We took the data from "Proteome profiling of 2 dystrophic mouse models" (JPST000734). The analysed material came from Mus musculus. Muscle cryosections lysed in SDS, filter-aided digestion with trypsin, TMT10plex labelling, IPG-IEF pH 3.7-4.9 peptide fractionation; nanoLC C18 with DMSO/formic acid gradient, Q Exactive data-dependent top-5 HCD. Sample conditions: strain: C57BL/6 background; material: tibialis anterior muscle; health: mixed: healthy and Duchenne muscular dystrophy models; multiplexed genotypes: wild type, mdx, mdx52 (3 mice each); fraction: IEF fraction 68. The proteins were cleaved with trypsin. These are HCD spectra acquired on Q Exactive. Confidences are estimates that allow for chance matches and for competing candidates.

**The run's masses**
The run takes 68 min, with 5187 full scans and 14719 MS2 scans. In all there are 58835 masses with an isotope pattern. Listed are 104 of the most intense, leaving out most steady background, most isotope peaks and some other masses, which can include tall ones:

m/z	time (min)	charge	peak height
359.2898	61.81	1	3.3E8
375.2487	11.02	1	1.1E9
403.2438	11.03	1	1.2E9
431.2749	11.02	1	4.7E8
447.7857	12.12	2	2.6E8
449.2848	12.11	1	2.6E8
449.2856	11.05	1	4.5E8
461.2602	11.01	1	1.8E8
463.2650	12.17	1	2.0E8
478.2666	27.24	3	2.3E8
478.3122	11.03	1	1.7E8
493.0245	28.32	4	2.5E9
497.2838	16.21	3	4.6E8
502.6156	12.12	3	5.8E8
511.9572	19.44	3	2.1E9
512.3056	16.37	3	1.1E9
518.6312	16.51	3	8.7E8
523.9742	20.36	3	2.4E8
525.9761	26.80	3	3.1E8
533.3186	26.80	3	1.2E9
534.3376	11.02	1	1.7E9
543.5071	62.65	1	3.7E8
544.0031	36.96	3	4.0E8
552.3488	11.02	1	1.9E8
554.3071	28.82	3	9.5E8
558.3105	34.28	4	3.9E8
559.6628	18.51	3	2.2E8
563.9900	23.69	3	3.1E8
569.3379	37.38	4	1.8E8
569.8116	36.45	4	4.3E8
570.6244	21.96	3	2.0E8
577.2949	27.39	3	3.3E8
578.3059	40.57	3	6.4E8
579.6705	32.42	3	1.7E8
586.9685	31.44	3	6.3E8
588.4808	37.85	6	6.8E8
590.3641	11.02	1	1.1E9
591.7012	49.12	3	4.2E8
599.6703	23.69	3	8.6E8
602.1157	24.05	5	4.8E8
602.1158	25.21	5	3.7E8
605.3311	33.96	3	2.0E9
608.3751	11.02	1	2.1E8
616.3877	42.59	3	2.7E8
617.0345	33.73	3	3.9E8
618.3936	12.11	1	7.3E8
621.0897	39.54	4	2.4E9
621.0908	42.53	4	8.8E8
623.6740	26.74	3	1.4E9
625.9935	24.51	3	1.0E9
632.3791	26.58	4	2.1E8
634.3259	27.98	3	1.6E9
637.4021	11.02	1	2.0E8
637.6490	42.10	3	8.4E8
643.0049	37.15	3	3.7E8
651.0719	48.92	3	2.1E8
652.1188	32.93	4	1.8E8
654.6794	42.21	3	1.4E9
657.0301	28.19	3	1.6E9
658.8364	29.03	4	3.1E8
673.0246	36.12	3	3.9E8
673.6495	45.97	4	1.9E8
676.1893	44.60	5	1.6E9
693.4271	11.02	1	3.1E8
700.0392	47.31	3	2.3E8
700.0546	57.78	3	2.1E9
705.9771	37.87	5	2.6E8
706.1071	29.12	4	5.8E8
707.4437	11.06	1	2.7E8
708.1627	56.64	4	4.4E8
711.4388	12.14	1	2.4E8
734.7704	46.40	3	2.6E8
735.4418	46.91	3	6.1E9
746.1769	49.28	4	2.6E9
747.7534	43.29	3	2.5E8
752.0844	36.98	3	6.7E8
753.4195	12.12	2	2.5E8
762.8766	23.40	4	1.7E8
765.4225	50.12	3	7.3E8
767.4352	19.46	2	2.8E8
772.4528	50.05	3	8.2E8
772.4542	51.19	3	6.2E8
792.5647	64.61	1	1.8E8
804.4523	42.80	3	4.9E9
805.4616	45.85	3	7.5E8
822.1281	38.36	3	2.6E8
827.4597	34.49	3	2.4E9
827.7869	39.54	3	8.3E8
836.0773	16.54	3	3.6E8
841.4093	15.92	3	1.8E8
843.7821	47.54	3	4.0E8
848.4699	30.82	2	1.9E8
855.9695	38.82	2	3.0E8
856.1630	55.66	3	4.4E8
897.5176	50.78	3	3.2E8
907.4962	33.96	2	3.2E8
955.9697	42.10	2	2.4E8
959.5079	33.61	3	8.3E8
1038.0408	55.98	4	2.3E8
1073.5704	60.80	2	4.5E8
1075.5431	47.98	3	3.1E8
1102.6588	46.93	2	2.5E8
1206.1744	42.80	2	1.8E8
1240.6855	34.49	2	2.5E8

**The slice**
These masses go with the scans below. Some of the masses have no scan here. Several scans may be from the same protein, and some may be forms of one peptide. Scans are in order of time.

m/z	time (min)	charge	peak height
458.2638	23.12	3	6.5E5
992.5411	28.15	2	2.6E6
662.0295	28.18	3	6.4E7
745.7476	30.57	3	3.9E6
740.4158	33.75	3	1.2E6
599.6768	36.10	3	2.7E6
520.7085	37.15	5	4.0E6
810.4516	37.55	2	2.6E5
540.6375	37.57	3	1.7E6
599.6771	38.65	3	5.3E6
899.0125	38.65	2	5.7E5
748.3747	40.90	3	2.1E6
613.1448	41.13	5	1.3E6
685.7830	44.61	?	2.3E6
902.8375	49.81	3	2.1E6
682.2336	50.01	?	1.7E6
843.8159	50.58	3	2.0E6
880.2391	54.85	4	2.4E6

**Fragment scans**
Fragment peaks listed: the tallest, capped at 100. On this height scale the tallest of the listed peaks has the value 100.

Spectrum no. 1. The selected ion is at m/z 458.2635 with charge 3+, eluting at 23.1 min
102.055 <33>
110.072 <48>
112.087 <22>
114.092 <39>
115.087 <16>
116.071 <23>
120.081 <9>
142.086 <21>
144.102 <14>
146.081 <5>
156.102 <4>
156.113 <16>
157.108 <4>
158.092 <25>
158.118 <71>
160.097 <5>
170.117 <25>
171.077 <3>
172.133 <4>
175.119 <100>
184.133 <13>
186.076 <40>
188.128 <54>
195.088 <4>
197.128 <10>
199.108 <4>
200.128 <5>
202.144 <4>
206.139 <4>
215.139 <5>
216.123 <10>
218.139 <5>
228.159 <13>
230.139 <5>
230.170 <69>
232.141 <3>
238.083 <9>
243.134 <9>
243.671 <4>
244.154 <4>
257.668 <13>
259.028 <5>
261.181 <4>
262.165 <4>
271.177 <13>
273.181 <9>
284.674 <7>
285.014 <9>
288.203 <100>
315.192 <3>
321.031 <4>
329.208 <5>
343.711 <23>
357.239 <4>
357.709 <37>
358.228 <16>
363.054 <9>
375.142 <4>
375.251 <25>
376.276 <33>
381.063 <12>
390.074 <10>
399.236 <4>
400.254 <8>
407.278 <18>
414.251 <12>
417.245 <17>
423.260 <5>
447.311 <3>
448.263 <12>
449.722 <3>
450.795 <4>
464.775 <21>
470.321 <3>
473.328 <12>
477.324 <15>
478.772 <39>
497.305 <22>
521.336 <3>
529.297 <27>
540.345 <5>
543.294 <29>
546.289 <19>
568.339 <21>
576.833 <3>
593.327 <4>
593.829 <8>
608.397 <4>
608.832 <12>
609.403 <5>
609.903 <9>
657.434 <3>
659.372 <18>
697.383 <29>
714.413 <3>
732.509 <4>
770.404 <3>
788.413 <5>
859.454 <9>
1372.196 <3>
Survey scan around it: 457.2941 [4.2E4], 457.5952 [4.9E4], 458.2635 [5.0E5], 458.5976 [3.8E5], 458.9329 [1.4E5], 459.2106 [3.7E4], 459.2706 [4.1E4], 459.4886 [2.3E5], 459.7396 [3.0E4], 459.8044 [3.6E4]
Peak annotations:
- y1, 175.12
- y2, 288.20
- y3, 417.25
- y4, 546.29
- y5, 659.37
- y6, 788.41
- y7, 859.45
- b1, 358.23
- b2^2, 257.67
- b4, 714.41
- b4^2, 357.71
- b5^2, 414.25
- b6^2, 478.77
- b7^2, 543.29
- y1-H2O, 157.11
- y1-NH3, 158.09
- y2-NH3, 271.18
- y3-H2O, 399.24
- y6-H2O, 770.40
- b2-NH3, 497.31
- b3-NH3, 568.34
- b3-NH3^2, 284.67
- b4-NH3, 697.38
- imm E, 102.06
- imm R-NH3, 112.09
- whole tag, 230.17
Match: [TMT6plex]-QRAELEELR
Probability: 0.99
Close rivals: -
Source protein: Centrosomal protein of 131 kDa (Cep131, Q62036)

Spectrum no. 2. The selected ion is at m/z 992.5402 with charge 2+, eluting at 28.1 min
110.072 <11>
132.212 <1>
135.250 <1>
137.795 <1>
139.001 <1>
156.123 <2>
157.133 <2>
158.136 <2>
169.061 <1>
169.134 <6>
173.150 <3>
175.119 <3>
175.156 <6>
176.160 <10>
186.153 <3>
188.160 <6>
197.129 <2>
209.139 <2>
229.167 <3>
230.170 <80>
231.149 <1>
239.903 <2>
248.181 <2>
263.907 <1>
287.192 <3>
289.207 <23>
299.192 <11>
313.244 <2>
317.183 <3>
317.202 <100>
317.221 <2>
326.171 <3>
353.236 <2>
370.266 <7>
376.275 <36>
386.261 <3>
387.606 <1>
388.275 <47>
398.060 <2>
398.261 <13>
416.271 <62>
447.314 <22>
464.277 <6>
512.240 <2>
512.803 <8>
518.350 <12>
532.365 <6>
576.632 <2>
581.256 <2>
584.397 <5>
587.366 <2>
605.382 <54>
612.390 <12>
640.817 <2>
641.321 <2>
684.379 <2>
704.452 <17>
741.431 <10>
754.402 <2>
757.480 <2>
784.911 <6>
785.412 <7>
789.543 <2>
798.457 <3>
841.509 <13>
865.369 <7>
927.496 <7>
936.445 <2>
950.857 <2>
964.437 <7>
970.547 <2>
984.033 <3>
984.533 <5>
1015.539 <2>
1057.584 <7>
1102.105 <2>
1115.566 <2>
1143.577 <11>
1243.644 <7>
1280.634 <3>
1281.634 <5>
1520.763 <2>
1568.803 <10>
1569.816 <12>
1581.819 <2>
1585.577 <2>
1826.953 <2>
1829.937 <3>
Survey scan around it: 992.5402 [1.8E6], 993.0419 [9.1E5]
Peak annotations:
- y1, 376.28
- y2, 447.31
- y3, 518.35
- y4, 605.38
- y5, 704.45
- y6, 841.51
- y7, 970.55
- y8, 1057.58
- y10, 1243.64
- y13, 1568.80
- y13^2, 784.91
- b1, 317.20
- b2, 416.27
- b4, 612.39
- b5, 741.43
- b6, 798.46
- b7, 927.50
- b9, 1143.58
- b10, 1280.63
- b10^2, 640.82
- y4-H2O, 587.37
- b2-H2O, 398.26
- a1, 289.21
- a2, 388.28
- a4, 584.40
- prec-NH3^2, 984.03
- internal VP-CO, 169.13
- internal VP, 197.13
- internal PVE, 326.17
- imm H, 110.07
- whole tag, 230.17
- b10^2 isotope, 641.32
- y13^2 isotope, 785.41
- prec-NH3^2 isotope, 984.53
- y13 isotope, 1569.82
Match: [TMT6plex]-SVPVEGESEHVSAAK[TMT6plex]
Probability: 0.99
Close rivals: -
Source protein: General vesicular transport factor p115 (Uso1, Q9Z1Z0)

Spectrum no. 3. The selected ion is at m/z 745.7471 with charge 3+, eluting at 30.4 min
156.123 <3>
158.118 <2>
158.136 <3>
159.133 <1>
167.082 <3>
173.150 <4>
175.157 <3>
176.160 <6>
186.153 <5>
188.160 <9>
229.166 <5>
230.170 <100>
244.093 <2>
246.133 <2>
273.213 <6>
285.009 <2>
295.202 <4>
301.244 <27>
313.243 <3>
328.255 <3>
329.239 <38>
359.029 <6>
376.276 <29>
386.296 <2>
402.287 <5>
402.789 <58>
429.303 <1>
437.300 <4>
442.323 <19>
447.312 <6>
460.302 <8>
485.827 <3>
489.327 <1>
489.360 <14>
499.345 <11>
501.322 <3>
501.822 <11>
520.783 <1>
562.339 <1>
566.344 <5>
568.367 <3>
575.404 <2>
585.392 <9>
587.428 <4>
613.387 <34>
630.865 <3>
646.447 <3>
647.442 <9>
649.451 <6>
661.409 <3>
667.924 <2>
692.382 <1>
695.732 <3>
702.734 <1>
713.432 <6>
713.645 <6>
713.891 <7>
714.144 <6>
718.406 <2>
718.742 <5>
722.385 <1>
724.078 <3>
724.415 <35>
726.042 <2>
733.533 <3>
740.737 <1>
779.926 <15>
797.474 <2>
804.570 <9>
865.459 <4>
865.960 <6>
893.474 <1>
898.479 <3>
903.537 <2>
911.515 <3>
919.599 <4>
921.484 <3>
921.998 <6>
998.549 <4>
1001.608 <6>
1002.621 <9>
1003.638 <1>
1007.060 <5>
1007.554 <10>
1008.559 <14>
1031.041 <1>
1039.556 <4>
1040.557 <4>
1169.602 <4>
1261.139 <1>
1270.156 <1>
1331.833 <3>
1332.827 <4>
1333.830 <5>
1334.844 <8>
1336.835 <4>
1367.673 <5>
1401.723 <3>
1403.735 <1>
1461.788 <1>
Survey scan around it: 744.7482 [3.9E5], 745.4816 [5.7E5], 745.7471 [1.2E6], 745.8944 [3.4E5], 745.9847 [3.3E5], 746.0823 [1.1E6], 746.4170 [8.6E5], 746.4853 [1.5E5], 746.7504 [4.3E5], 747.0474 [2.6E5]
Peak annotations:
- y1, 376.28
- y2, 733.53
- y3, 804.57
- y3^2, 402.79
- y4, 919.60
- y4^2, 460.30
- b1, 329.24
- b2, 442.32
- b3, 499.35
- b4, 613.39
- b6, 797.47
- b7, 911.52
- b8, 1040.56
- b9, 1169.60
- y9-CH4SO, 1461.79
- b11-CH4SO, 1367.67
- b13-H2O^2, 921.48
- a1, 301.24
- a4, 585.39
- prec-CH4SO^3, 724.42
- whole tag, 230.17
Match: [TMT6plex]-VLGNPSNEEM[Oxidation]N[Deamidated]AK[TMT6plex]K[TMT6plex]
Probability: 0.99
Close rivals: -
Source protein: Myosin light chain 1/3, skeletal muscle isoform (Myl1, P05977)

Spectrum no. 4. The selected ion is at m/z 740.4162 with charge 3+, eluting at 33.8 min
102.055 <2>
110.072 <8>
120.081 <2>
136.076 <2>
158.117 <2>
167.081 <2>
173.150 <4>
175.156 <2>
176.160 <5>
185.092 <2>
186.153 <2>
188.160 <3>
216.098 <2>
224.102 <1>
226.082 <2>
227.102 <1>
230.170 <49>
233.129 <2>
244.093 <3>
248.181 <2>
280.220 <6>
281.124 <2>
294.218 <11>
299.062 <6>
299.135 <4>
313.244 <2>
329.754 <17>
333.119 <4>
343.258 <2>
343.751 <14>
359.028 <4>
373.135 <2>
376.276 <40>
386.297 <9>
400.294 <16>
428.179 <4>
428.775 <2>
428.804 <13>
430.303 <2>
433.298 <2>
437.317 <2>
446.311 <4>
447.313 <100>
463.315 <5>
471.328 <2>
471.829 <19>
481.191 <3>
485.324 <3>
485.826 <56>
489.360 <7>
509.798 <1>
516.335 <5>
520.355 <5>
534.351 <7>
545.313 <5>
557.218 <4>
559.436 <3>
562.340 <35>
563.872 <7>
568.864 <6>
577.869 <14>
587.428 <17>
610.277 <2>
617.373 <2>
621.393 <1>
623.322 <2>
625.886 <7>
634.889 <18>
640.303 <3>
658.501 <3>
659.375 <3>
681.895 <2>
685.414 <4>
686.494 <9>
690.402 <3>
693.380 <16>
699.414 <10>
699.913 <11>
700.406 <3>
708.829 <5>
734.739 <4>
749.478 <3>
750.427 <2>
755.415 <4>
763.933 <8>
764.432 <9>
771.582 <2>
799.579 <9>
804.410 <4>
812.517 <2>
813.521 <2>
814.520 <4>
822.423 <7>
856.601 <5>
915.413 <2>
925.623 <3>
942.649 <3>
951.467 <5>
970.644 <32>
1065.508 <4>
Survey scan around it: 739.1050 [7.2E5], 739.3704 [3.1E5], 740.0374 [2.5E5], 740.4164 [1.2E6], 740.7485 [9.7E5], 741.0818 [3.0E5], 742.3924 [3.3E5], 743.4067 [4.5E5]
Peak annotations:
- y1, 376.28
- y2, 447.31
- y3, 562.34
- y4, 693.38
- y5, 822.42
- y6, 951.47
- y7, 1065.51
- b1, 587.43
- b1^2, 294.22
- b2, 686.49
- b2^2, 343.75
- b3, 799.58
- b3^2, 400.29
- b4, 856.60
- b4^2, 428.80
- b5, 970.64
- b5^2, 485.83
- b6^2, 534.35
- b7^2, 577.87
- b8^2, 634.89
- b9^2, 699.41
- b10^2, 763.93
- y3-NH3, 545.31
- y5-H2O, 804.41
- b7-H2O^2, 568.86
- b8-H2O^2, 625.89
- b9-H2O^2, 690.40
- b10-NH3^2, 755.42
- a1, 559.44
- a2, 658.50
- a3, 771.58
- a5, 942.65
- prec-NH3^3, 734.74
- internal PS-H2O, 167.08
- internal PS, 185.09
- internal NE-CO, 216.10
- internal NE-H2O, 226.08
- internal NE, 244.09
- internal NPS-H2O, 281.12
- internal NPS, 299.14
- internal NEE, 373.14
- internal PSNE, 428.18
- internal PSNEE, 557.22
- imm E, 102.06
- whole tag, 230.17
- b9^2 isotope, 699.91
- b10^2 isotope, 764.43
Match: [TMT6plex]-K[TMT6plex]VLGNPSNEEMN[Deamidated]AK[TMT6plex]
Probability: 0.99
Close rivals: -
Source protein: Myosin light chain 1/3, skeletal muscle isoform (Myl1, P05977)

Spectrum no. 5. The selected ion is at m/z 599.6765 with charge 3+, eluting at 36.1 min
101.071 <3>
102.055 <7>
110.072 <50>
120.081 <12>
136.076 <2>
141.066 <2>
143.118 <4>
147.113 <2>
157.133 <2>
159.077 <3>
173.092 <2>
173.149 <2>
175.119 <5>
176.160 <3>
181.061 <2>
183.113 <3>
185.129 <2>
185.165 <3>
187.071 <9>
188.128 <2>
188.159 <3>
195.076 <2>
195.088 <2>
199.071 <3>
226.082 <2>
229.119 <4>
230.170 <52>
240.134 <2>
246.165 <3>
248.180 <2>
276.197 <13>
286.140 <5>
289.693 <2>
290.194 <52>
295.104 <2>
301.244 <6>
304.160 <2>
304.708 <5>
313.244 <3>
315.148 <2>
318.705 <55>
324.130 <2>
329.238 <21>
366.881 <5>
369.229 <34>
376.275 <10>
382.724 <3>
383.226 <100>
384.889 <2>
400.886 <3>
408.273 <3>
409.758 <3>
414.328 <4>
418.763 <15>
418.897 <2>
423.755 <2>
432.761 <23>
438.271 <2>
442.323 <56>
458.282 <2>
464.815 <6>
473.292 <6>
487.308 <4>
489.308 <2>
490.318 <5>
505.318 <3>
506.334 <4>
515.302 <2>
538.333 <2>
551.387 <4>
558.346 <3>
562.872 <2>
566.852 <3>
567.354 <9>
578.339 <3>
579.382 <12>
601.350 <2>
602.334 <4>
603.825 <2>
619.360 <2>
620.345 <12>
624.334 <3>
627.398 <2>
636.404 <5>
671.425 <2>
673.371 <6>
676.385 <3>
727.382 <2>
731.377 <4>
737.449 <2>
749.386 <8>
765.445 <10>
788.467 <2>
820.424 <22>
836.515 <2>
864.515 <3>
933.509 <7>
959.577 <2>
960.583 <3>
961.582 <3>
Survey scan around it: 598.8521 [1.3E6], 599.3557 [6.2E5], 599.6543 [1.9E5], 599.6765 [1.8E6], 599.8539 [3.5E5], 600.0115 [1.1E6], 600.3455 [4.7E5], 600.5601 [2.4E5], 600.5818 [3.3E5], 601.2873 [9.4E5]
Peak annotations: no assignments
Match: not identified

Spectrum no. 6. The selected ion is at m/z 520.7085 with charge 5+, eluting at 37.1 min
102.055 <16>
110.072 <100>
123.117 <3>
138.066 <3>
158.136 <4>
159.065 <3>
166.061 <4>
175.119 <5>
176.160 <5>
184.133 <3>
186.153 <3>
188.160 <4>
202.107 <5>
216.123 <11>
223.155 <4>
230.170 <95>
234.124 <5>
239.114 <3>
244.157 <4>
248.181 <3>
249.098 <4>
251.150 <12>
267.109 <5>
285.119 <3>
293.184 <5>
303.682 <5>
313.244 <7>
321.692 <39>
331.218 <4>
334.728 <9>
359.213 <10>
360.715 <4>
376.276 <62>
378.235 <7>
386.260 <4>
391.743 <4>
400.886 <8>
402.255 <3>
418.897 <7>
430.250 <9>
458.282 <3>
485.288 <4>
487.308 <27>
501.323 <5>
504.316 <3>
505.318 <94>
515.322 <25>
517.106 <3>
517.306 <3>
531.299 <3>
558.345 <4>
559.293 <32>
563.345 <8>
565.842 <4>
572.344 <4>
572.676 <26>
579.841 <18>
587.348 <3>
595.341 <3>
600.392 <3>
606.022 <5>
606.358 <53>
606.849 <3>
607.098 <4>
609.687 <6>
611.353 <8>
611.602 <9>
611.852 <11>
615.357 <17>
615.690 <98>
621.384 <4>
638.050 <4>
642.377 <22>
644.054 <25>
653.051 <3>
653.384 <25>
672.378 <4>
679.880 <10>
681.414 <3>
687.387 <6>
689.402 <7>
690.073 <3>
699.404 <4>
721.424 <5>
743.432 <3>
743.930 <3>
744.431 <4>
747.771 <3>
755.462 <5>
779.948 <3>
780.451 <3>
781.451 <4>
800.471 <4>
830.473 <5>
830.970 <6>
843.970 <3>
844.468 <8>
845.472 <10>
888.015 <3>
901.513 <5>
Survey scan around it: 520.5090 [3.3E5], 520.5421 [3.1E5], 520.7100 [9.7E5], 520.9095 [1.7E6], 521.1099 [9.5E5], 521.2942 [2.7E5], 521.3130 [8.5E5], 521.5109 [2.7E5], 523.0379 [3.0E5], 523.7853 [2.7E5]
Peak annotations:
- y1, 376.28
- y2, 505.32
- y3, 642.38
- y3^2, 321.69
- y4, 755.46
- y4^2, 378.24
- y6^2, 621.38
- y8^2, 721.42
- y13^3, 747.77
- b1, 359.21
- b2, 430.25
- b3, 559.29
- b4, 672.38
- b5^2, 515.32
- b6^2, 579.84
- b7^2, 615.36
- b8^2, 679.88
- b9^3, 572.68
- b10^3, 615.69
- b11^3, 653.38
- y2-H2O, 487.31
- y2-H2O^2, 244.16
- b7-H2O^2, 606.36
- b7-NH3^2, 606.85
- a1, 331.22
- a2, 402.26
- a3, 531.30
- prec-H2O^5, 517.11
- prec-NH3^5, 517.31
- internal LH-CO, 223.16
- internal HE-CO, 239.11
- internal HE-H2O, 249.10
- internal LH, 251.15
- internal HE, 267.11
- internal K[TMT6plex]EA, 558.35
- internal ELK[TMT6plex], 600.39
- internal K[TMT6plex]EAE, 687.39
- imm E, 102.06
- imm H, 110.07
- whole tag, 230.17
Match: [TMT6plex]-EAELK[TMT6plex]EAEK[TMT6plex]ELHEK[TMT6plex]
Probability: 0.99
Close rivals: -
Source protein: Septin-6 (Septin6, Q9R1T4) (or a close relative)

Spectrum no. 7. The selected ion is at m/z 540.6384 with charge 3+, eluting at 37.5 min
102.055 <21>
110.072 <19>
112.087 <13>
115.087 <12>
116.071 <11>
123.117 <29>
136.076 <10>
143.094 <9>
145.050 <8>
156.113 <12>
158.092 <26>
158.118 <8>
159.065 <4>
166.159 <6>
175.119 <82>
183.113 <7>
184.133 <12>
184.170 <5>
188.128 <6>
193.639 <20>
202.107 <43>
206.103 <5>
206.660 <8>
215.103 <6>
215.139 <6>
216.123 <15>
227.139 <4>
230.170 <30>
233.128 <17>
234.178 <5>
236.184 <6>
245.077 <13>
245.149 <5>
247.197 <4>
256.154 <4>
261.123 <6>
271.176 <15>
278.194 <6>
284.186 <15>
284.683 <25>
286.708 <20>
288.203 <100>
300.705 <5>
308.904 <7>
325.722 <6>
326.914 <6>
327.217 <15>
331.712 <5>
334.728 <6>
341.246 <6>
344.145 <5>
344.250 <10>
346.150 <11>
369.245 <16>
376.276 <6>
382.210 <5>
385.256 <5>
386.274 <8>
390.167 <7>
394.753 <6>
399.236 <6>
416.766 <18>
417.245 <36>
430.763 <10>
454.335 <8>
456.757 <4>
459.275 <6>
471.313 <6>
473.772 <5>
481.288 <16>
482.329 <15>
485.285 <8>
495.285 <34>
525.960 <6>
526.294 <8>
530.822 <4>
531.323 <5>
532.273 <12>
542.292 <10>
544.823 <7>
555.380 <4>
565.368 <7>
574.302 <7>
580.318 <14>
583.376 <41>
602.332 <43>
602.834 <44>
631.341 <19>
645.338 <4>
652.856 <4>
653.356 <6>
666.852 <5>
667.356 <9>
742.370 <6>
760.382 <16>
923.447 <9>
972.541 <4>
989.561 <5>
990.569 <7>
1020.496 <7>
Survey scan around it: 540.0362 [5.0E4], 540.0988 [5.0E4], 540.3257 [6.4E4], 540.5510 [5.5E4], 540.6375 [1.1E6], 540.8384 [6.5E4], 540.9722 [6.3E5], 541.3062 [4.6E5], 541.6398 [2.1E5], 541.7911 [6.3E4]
Peak annotations:
- y1, 175.12
- y2, 288.20
- y3, 417.25
- y4, 532.27
- y5, 631.34
- y6, 760.38
- y7, 923.45
- y8, 1020.50
- b1, 386.27
- b1^2, 193.64
- b3^2, 300.71
- b5^2, 430.76
- b6, 989.56
- b6^2, 495.29
- b7^2, 544.82
- b8^2, 602.33
- b9^2, 666.85
- y1-NH3, 158.09
- y2-NH3, 271.18
- y3-H2O, 399.24
- y6-H2O, 742.37
- b2-NH3, 482.33
- b3-NH3, 583.38
- b6-NH3, 972.54
- internal VD, 215.10
- internal LT, 215.14
- internal PY-CO, 233.13
- internal DE, 245.08
- internal PY, 261.12
- internal EVD, 344.15
- internal PYE, 390.17
- imm E, 102.06
- imm R-NH3, 112.09
- imm Y, 136.08
- whole tag, 230.17
- b8^2 isotope, 602.83
Match: [TMT6plex]-RLTPYEVDELR
Probability: 0.99
Close rivals: -
Source protein: Probable ATP-dependent RNA helicase DDX17 (Ddx17, Q501J6)

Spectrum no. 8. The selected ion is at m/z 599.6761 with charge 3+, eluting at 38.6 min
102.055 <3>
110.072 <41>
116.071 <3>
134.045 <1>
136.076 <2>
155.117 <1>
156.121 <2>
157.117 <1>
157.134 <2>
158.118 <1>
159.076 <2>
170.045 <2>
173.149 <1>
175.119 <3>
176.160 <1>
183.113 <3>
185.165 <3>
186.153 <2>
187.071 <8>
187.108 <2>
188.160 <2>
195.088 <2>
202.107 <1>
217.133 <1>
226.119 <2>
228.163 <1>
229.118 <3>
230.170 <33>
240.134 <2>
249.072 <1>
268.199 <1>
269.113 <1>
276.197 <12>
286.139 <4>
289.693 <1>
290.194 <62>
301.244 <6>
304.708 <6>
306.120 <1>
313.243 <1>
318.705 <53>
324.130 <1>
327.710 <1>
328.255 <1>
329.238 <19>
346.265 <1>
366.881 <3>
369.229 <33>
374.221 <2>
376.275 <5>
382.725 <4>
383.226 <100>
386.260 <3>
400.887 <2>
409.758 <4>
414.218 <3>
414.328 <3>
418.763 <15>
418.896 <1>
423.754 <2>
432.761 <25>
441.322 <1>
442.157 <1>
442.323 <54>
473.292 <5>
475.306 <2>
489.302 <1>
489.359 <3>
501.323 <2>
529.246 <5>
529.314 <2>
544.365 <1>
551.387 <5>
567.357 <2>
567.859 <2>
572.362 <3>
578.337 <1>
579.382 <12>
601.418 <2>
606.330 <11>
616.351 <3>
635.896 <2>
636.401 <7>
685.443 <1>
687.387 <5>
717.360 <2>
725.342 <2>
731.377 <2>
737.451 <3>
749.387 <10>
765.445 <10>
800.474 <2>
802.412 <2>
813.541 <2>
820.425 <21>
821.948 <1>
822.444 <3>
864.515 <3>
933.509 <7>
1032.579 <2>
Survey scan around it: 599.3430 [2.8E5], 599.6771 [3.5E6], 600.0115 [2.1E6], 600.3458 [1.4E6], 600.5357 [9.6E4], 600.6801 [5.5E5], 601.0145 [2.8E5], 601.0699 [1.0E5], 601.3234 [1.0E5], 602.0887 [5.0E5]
Peak annotations:
- y1, 134.05
- y2, 249.07
- y3, 606.33
- y4, 749.39
- y5, 820.43
- y6, 933.51
- y7, 1032.58
- b1, 329.24
- b2, 442.32
- b3, 579.38
- b3^2, 290.19
- b4, 636.40
- b4^2, 318.71
- b5, 765.45
- b5^2, 383.23
- b6, 864.52
- b6^2, 432.76
- b7^2, 489.30
- y4-H2O, 731.38
- y5-H2O, 802.41
- b5-H2O^2, 374.22
- b6-H2O^2, 423.75
- a1, 301.24
- a2, 414.33
- a3, 551.39
- a5, 737.45
- internal GE-CO, 159.08
- internal GE, 187.07
- internal HG, 195.09
- internal EV, 229.12
- internal GEV, 286.14
- internal HGE-H2O, 306.12
- internal HGE, 324.13
- internal K[TMT6plex]D, 473.29
- internal E[Methyl]K[TMT6plex], 501.32
- internal AE[Methyl]K[TMT6plex], 572.36
- internal E[Methyl]K[TMT6plex]D, 616.35
- internal IAE[Methyl]K[TMT6plex], 685.44
- internal AE[Methyl]K[TMT6plex]D, 687.39
- imm E, 102.06
- imm H, 110.07
- whole tag, 230.17
Match: [TMT6plex]-VLHGEVIAE[Methyl]K[TMT6plex]DD
Probability: 0.90
Close rivals: -
Source protein: Very-long-chain (3R)-3-hydroxyacyl-CoA dehydratase 1 (Hacd1, Q9QY80)

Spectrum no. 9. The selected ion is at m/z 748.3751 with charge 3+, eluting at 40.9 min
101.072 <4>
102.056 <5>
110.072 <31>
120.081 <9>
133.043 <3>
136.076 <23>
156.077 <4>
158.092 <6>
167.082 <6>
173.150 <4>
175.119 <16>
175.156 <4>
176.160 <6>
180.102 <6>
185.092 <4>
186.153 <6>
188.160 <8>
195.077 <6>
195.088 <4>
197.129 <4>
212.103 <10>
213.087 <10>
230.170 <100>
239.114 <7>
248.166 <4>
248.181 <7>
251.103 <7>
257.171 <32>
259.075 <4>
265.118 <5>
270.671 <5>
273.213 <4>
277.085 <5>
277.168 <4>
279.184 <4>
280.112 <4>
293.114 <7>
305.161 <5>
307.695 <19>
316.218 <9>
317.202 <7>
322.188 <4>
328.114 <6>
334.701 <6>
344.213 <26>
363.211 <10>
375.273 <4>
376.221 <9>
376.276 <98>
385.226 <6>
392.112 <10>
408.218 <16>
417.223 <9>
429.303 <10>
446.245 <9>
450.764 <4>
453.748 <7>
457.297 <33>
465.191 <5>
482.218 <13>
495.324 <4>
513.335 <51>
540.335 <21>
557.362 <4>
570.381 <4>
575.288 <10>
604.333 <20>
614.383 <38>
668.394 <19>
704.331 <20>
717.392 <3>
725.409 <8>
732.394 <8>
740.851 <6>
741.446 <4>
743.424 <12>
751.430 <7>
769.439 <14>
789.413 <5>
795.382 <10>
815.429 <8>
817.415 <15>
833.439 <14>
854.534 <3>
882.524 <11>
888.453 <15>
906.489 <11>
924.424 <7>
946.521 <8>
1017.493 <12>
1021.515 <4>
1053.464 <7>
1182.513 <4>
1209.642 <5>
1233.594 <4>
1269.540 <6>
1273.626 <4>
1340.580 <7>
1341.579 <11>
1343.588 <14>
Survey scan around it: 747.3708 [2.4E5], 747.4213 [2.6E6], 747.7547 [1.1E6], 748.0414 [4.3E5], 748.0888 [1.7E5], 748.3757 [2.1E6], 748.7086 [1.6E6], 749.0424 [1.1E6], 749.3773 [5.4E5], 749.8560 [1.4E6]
Peak annotations:
- y1, 376.28
- y2, 513.34
- y2^2, 257.17
- y3, 614.38
- y3^2, 307.70
- y4, 743.42
- y5, 906.49
- y5^2, 453.75
- y6, 1021.52
- b1, 344.21
- b2, 457.30
- b3, 604.33
- b4, 732.39
- b5, 833.44
- b6, 946.52
- y2-H2O, 495.32
- y4-H2O, 725.41
- y4-H2O^2, 363.21
- y8-CH4SO, 1233.59
- b3-CH4SO, 540.34
- b4-CH4SO, 668.39
- b5-CH4SO, 769.44
- b5-H2O, 815.43
- b6-CH4SO, 882.52
- b9-CH4SO, 1273.63
- a1, 316.22
- a2, 429.30
- internal TH, 239.11
- internal M[Oxidation]E-H2O, 259.08
- internal YE-CO, 265.12
- internal M[Oxidation]E, 277.09
- internal YE, 293.11
- internal M[Oxidation]ED, 392.11
- imm Q, 101.07
- imm E, 102.06
- imm H, 110.07
- imm Y, 136.08
- whole tag, 230.17
Match: [TMT6plex]-NLM[Oxidation]QTLM[Oxidation]EDYETHK[TMT6plex]
Probability: 0.99
Close rivals: -
Source protein: PALM2-AKAP2 fusion protein (Pakap, O54931)

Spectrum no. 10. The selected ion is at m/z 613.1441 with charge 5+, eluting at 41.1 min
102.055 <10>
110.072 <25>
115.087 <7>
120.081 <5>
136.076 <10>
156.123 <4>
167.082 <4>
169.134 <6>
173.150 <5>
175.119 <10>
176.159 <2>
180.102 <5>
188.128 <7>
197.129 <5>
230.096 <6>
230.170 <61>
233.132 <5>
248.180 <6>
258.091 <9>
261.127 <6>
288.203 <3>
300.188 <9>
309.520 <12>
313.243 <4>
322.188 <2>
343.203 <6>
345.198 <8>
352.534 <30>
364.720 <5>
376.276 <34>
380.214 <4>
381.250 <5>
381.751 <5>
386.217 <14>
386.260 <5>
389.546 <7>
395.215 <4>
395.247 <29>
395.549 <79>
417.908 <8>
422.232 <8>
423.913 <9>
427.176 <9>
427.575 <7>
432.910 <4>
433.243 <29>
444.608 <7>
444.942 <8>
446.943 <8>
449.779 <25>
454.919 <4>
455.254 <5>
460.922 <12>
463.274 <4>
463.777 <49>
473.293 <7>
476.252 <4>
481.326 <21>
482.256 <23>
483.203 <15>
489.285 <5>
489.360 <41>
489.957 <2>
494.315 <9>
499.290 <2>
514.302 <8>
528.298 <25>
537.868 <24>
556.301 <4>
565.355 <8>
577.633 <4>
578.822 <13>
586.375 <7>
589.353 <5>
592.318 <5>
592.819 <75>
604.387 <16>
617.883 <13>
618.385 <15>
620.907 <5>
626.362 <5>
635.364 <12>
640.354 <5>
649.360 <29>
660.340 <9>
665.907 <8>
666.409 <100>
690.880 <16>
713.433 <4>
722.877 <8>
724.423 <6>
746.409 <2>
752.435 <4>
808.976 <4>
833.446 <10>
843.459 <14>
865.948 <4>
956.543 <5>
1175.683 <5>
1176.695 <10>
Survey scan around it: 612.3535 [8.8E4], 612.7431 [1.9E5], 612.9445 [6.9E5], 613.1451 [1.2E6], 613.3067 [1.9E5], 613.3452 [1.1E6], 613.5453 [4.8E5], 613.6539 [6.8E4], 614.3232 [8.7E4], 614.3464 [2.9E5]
Peak annotations:
- y1, 376.28
- y2, 489.36
- y3, 604.39
- y4^2, 481.33
- y5^2, 537.87
- y6^2, 617.88
- y7^2, 666.41
- y7^3, 444.61
- y9^2, 752.44
- y10^2, 808.98
- y12^3, 626.36
- b1, 345.20
- b3^2, 395.25
- b4^2, 463.78
- b4^3, 309.52
- b5^2, 528.30
- b5^3, 352.53
- b6^2, 592.82
- b6^3, 395.55
- b7^2, 649.36
- b7^3, 433.24
- b8^2, 722.88
- b8^3, 482.26
- y3-H2O, 586.38
- b7-H2O^2, 640.35
- internal PC[Carbamidomethyl]-CO, 230.10
- internal LM[Oxidation]-CO, 233.13
- internal PC[Carbamidomethyl], 258.09
- internal LM[Oxidation], 261.13
- internal K[TMT6plex]D, 473.29
- internal C[Carbamidomethyl]LK[TMT6plex]D, 746.41
- internal PC[Carbamidomethyl]LK[TMT6plex]D, 843.46
- internal PC[Carbamidomethyl]LK[TMT6plex]DL, 956.54
- imm E, 102.06
- imm H, 110.07
- whole tag, 230.17
- y7^3 isotope, 444.94
- y6^2 isotope, 618.39
Match: [TMT6plex]-DSK[TMT6plex]HEELM[Oxidation]LGDPC[Carbamidomethyl]LK[TMT6plex]DLK[TMT6plex] via the M+1 peak
Probability: 0.99
Close rivals: -
Source protein: Bifunctional glutamate/proline--tRNA ligase (Eprs1, Q8CGC7)

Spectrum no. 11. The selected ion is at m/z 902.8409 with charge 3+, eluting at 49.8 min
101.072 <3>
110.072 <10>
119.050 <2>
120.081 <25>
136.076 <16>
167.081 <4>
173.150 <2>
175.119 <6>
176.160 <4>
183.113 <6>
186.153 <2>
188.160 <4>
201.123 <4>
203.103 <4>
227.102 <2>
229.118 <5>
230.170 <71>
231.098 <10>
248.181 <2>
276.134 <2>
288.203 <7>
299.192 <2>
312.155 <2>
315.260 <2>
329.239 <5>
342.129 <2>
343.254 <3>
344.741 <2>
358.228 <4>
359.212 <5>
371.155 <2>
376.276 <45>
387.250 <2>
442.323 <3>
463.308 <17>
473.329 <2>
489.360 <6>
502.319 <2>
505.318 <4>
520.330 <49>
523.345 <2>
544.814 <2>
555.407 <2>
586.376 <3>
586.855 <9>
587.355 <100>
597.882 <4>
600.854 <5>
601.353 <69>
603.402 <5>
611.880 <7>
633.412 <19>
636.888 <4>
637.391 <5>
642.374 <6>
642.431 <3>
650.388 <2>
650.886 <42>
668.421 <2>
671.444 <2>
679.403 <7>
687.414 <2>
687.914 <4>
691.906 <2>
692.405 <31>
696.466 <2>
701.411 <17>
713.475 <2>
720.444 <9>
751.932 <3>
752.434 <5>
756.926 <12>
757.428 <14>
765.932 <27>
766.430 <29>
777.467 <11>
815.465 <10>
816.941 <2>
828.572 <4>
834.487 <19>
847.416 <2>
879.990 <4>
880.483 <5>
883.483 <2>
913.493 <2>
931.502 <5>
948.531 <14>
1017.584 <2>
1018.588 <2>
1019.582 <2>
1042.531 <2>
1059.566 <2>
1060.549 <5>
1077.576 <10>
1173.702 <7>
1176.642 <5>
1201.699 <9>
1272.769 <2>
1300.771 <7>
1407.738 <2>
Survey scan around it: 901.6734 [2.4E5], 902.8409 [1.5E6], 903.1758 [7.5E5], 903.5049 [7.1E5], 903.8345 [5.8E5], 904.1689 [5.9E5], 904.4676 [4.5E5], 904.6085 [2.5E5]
Peak annotations:
- y1, 376.28
- y2, 463.31
- y3, 520.33
- y4, 633.41
- y5, 720.44
- y6, 777.47
- y7, 834.49
- y8, 948.53
- y9, 1077.58
- y10, 1176.64
- y15^2, 883.48
- b1, 359.21
- b3^2, 387.25
- b6^2, 544.81
- b7, 1201.70
- b7^2, 601.35
- b8, 1300.77
- b8^2, 650.89
- b9^2, 701.41
- b10^2, 765.93
- b11^2, 815.47
- b12^2, 879.99
- y3-H2O, 502.32
- y8-NH3, 931.50
- y9-H2O, 1059.57
- y9-NH3, 1060.55
- b8-NH3^2, 642.37
- b9-H2O^2, 692.41
- b10-H2O^2, 756.93
- a7, 1173.70
- a8, 1272.77
- internal VT-H2O, 183.11
- internal VT, 201.12
- internal TE-CO, 203.10
- internal EV, 229.12
- internal TE, 231.10
- imm F, 120.08
- whole tag, 230.17
- b10-H2O^2 isotope, 757.43
- b10^2 isotope, 766.43
Match: [TMT6plex]-EK[TMT6plex]GAD[Dehydrated]FLVTEVENGGSLGSK[TMT6plex]
Probability: 0.85
Close rivals: something else (prob. 0.15)
Source protein: Pyruvate kinase PKM (Pkm, P52480)

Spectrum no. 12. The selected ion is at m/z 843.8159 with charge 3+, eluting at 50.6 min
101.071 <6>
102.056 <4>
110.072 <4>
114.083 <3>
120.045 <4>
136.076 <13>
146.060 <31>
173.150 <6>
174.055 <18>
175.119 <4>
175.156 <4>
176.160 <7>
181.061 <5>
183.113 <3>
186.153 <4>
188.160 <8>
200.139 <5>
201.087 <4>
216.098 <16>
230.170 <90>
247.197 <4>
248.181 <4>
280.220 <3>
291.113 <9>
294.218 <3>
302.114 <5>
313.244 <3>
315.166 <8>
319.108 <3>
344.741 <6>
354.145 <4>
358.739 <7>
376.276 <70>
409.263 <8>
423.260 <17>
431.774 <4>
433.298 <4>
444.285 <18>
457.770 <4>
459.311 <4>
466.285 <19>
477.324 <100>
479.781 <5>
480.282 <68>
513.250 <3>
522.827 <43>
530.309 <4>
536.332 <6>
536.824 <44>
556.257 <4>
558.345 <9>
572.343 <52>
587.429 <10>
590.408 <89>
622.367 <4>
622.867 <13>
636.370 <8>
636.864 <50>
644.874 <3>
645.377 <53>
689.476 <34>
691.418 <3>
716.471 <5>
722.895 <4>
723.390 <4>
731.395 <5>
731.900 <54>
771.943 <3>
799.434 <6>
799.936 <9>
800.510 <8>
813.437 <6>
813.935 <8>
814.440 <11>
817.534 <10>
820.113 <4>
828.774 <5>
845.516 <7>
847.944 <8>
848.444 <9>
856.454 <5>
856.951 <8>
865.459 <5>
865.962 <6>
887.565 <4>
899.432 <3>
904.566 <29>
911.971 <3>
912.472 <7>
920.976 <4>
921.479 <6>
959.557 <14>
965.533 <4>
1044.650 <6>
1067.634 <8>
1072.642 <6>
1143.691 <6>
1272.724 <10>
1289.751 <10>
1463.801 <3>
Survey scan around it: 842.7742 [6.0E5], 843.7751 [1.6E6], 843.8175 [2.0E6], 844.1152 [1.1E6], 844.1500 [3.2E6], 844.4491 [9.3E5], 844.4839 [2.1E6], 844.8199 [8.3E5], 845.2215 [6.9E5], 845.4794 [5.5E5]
Peak annotations:
- y1, 376.28
- y2, 477.32
- y3, 590.41
- y4, 689.48
- y5, 817.53
- y6, 904.57
- y7, 1067.63
- b1, 587.43
- b1^2, 294.22
- b2, 716.47
- b2^2, 358.74
- b3, 845.52
- b3^2, 423.26
- b4, 959.56
- b4^2, 480.28
- b5, 1072.64
- b5^2, 536.82
- b6^2, 572.34
- b7, 1272.72
- b7^2, 636.86
- b8^2, 731.90
- b9^2, 813.44
- b10^2, 856.95
- b11^2, 920.98
- y2-H2O, 459.31
- y5-NH3, 800.51
- b8-H2O^2, 722.90
- b8-NH3^2, 723.39
- b10-H2O^2, 847.94
- b11-H2O^2, 911.97
- b11-NH3^2, 912.47
- a5, 1044.65
- internal AE, 201.09
- internal SQ, 216.10
- internal SQV, 315.17
- internal W[Trp->Kynurenin]Y, 354.15
- imm Q, 101.07
- imm E, 102.06
- imm Y, 136.08
- whole tag, 230.17
- b9^2 isotope, 813.94
- b9^2 2nd isotope, 814.44
- b10-H2O^2 isotope, 848.44
- b11^2 isotope, 921.48
Match: [TMT6plex]-K[TMT6plex]EENLAEW[Trp->Kynurenin]YSQVITK[TMT6plex]
Probability: 0.90
Close rivals: -
Source protein: Bifunctional glutamate/proline--tRNA ligase (Eprs1, Q8CGC7)

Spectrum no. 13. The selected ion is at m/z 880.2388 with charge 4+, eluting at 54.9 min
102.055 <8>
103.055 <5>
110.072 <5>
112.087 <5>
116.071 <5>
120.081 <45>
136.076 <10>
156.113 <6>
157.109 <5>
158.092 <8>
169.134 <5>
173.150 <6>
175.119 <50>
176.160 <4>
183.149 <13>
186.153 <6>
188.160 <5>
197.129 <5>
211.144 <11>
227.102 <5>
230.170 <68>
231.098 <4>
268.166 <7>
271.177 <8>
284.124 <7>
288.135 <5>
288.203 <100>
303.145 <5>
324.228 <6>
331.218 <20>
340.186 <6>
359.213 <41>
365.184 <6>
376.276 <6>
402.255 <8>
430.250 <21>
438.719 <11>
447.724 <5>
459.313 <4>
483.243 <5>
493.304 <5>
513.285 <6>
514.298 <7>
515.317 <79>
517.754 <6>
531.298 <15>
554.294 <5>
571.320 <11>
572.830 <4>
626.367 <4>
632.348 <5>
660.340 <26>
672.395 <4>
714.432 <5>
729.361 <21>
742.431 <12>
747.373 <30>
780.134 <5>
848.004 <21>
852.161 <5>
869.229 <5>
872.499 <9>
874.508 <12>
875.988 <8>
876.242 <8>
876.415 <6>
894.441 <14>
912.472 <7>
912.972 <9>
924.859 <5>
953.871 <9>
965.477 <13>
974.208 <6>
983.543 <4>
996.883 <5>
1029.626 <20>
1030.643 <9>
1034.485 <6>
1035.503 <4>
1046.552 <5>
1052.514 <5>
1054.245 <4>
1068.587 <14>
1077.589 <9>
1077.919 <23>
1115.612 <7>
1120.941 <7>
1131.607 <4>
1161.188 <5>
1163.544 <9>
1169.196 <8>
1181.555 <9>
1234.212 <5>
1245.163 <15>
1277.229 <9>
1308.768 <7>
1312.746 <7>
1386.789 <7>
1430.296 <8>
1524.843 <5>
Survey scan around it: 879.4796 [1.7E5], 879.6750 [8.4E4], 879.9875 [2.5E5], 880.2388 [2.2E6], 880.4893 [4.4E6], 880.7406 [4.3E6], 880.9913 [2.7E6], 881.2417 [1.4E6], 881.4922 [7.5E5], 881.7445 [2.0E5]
Peak annotations: no assignments
Match: unassigned

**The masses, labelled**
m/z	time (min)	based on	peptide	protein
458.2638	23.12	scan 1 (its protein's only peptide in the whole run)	[TMT6plex]-QRAELEELR	Cep131 (rests on one peptide)
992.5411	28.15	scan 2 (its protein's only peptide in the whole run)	[TMT6plex]-SVPVEGESEHVSAAK[TMT6plex]	Uso1 (rests on one peptide)
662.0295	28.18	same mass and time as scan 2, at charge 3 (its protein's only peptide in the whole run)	[TMT6plex]-SVPVEGESEHVSAAK[TMT6plex]	Uso1 (rests on one peptide)
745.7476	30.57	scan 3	[TMT6plex]-VLGNPSNEEM[Oxidation]N[Deamidated]AK[TMT6plex]K[TMT6plex]	Myl1
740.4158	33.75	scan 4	[TMT6plex]-K[TMT6plex]VLGNPSNEEMN[Deamidated]AK[TMT6plex]	Myl1
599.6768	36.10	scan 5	unknown	-
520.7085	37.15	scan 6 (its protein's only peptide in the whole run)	[TMT6plex]-EAELK[TMT6plex]EAEK[TMT6plex]ELHEK[TMT6plex]	Septin6 (or a close relative) (rests on one peptide)
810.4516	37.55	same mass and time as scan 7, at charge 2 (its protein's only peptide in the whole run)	[TMT6plex]-RLTPYEVDELR	Ddx17 (rests on one peptide)
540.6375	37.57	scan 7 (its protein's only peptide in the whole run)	[TMT6plex]-RLTPYEVDELR	Ddx17 (rests on one peptide)
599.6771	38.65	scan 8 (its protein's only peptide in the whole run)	[TMT6plex]-VLHGEVIAE[Methyl]K[TMT6plex]DD	Hacd1 (rests on one peptide)
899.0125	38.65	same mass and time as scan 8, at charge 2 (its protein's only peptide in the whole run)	[TMT6plex]-VLHGEVIAE[Methyl]K[TMT6plex]DD	Hacd1 (rests on one peptide)
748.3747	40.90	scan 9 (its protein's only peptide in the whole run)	[TMT6plex]-NLM[Oxidation]QTLM[Oxidation]EDYETHK[TMT6plex]	Pakap (rests on one peptide)
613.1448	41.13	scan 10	[TMT6plex]-DSK[TMT6plex]HEELM[Oxidation]LGDPC[Carbamidomethyl]LK[TMT6plex]DLK[TMT6plex] via the M+1 peak	Eprs1
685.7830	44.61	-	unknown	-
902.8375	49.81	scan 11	[TMT6plex]-EK[TMT6plex]GAD[Dehydrated]FLVTEVENGGSLGSK[TMT6plex]	Pkm
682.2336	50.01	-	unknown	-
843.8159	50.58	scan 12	[TMT6plex]-K[TMT6plex]EENLAEW[Trp->Kynurenin]YSQVITK[TMT6plex]	Eprs1
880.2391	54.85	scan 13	unknown	-

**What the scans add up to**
- Scans 3 and 4: 2 peptides of Myosin light chain 1/3, skeletal muscle isoform (Myl1, P05977). These scans cover residues 87-101 of its 188 residues.
- Scans 10 and 12: 2 peptides of Bifunctional glutamate/proline--tRNA ligase (Eprs1, Q8CGC7). These scans cover residues 648-665 and 1020-1034 of its 1512 residues.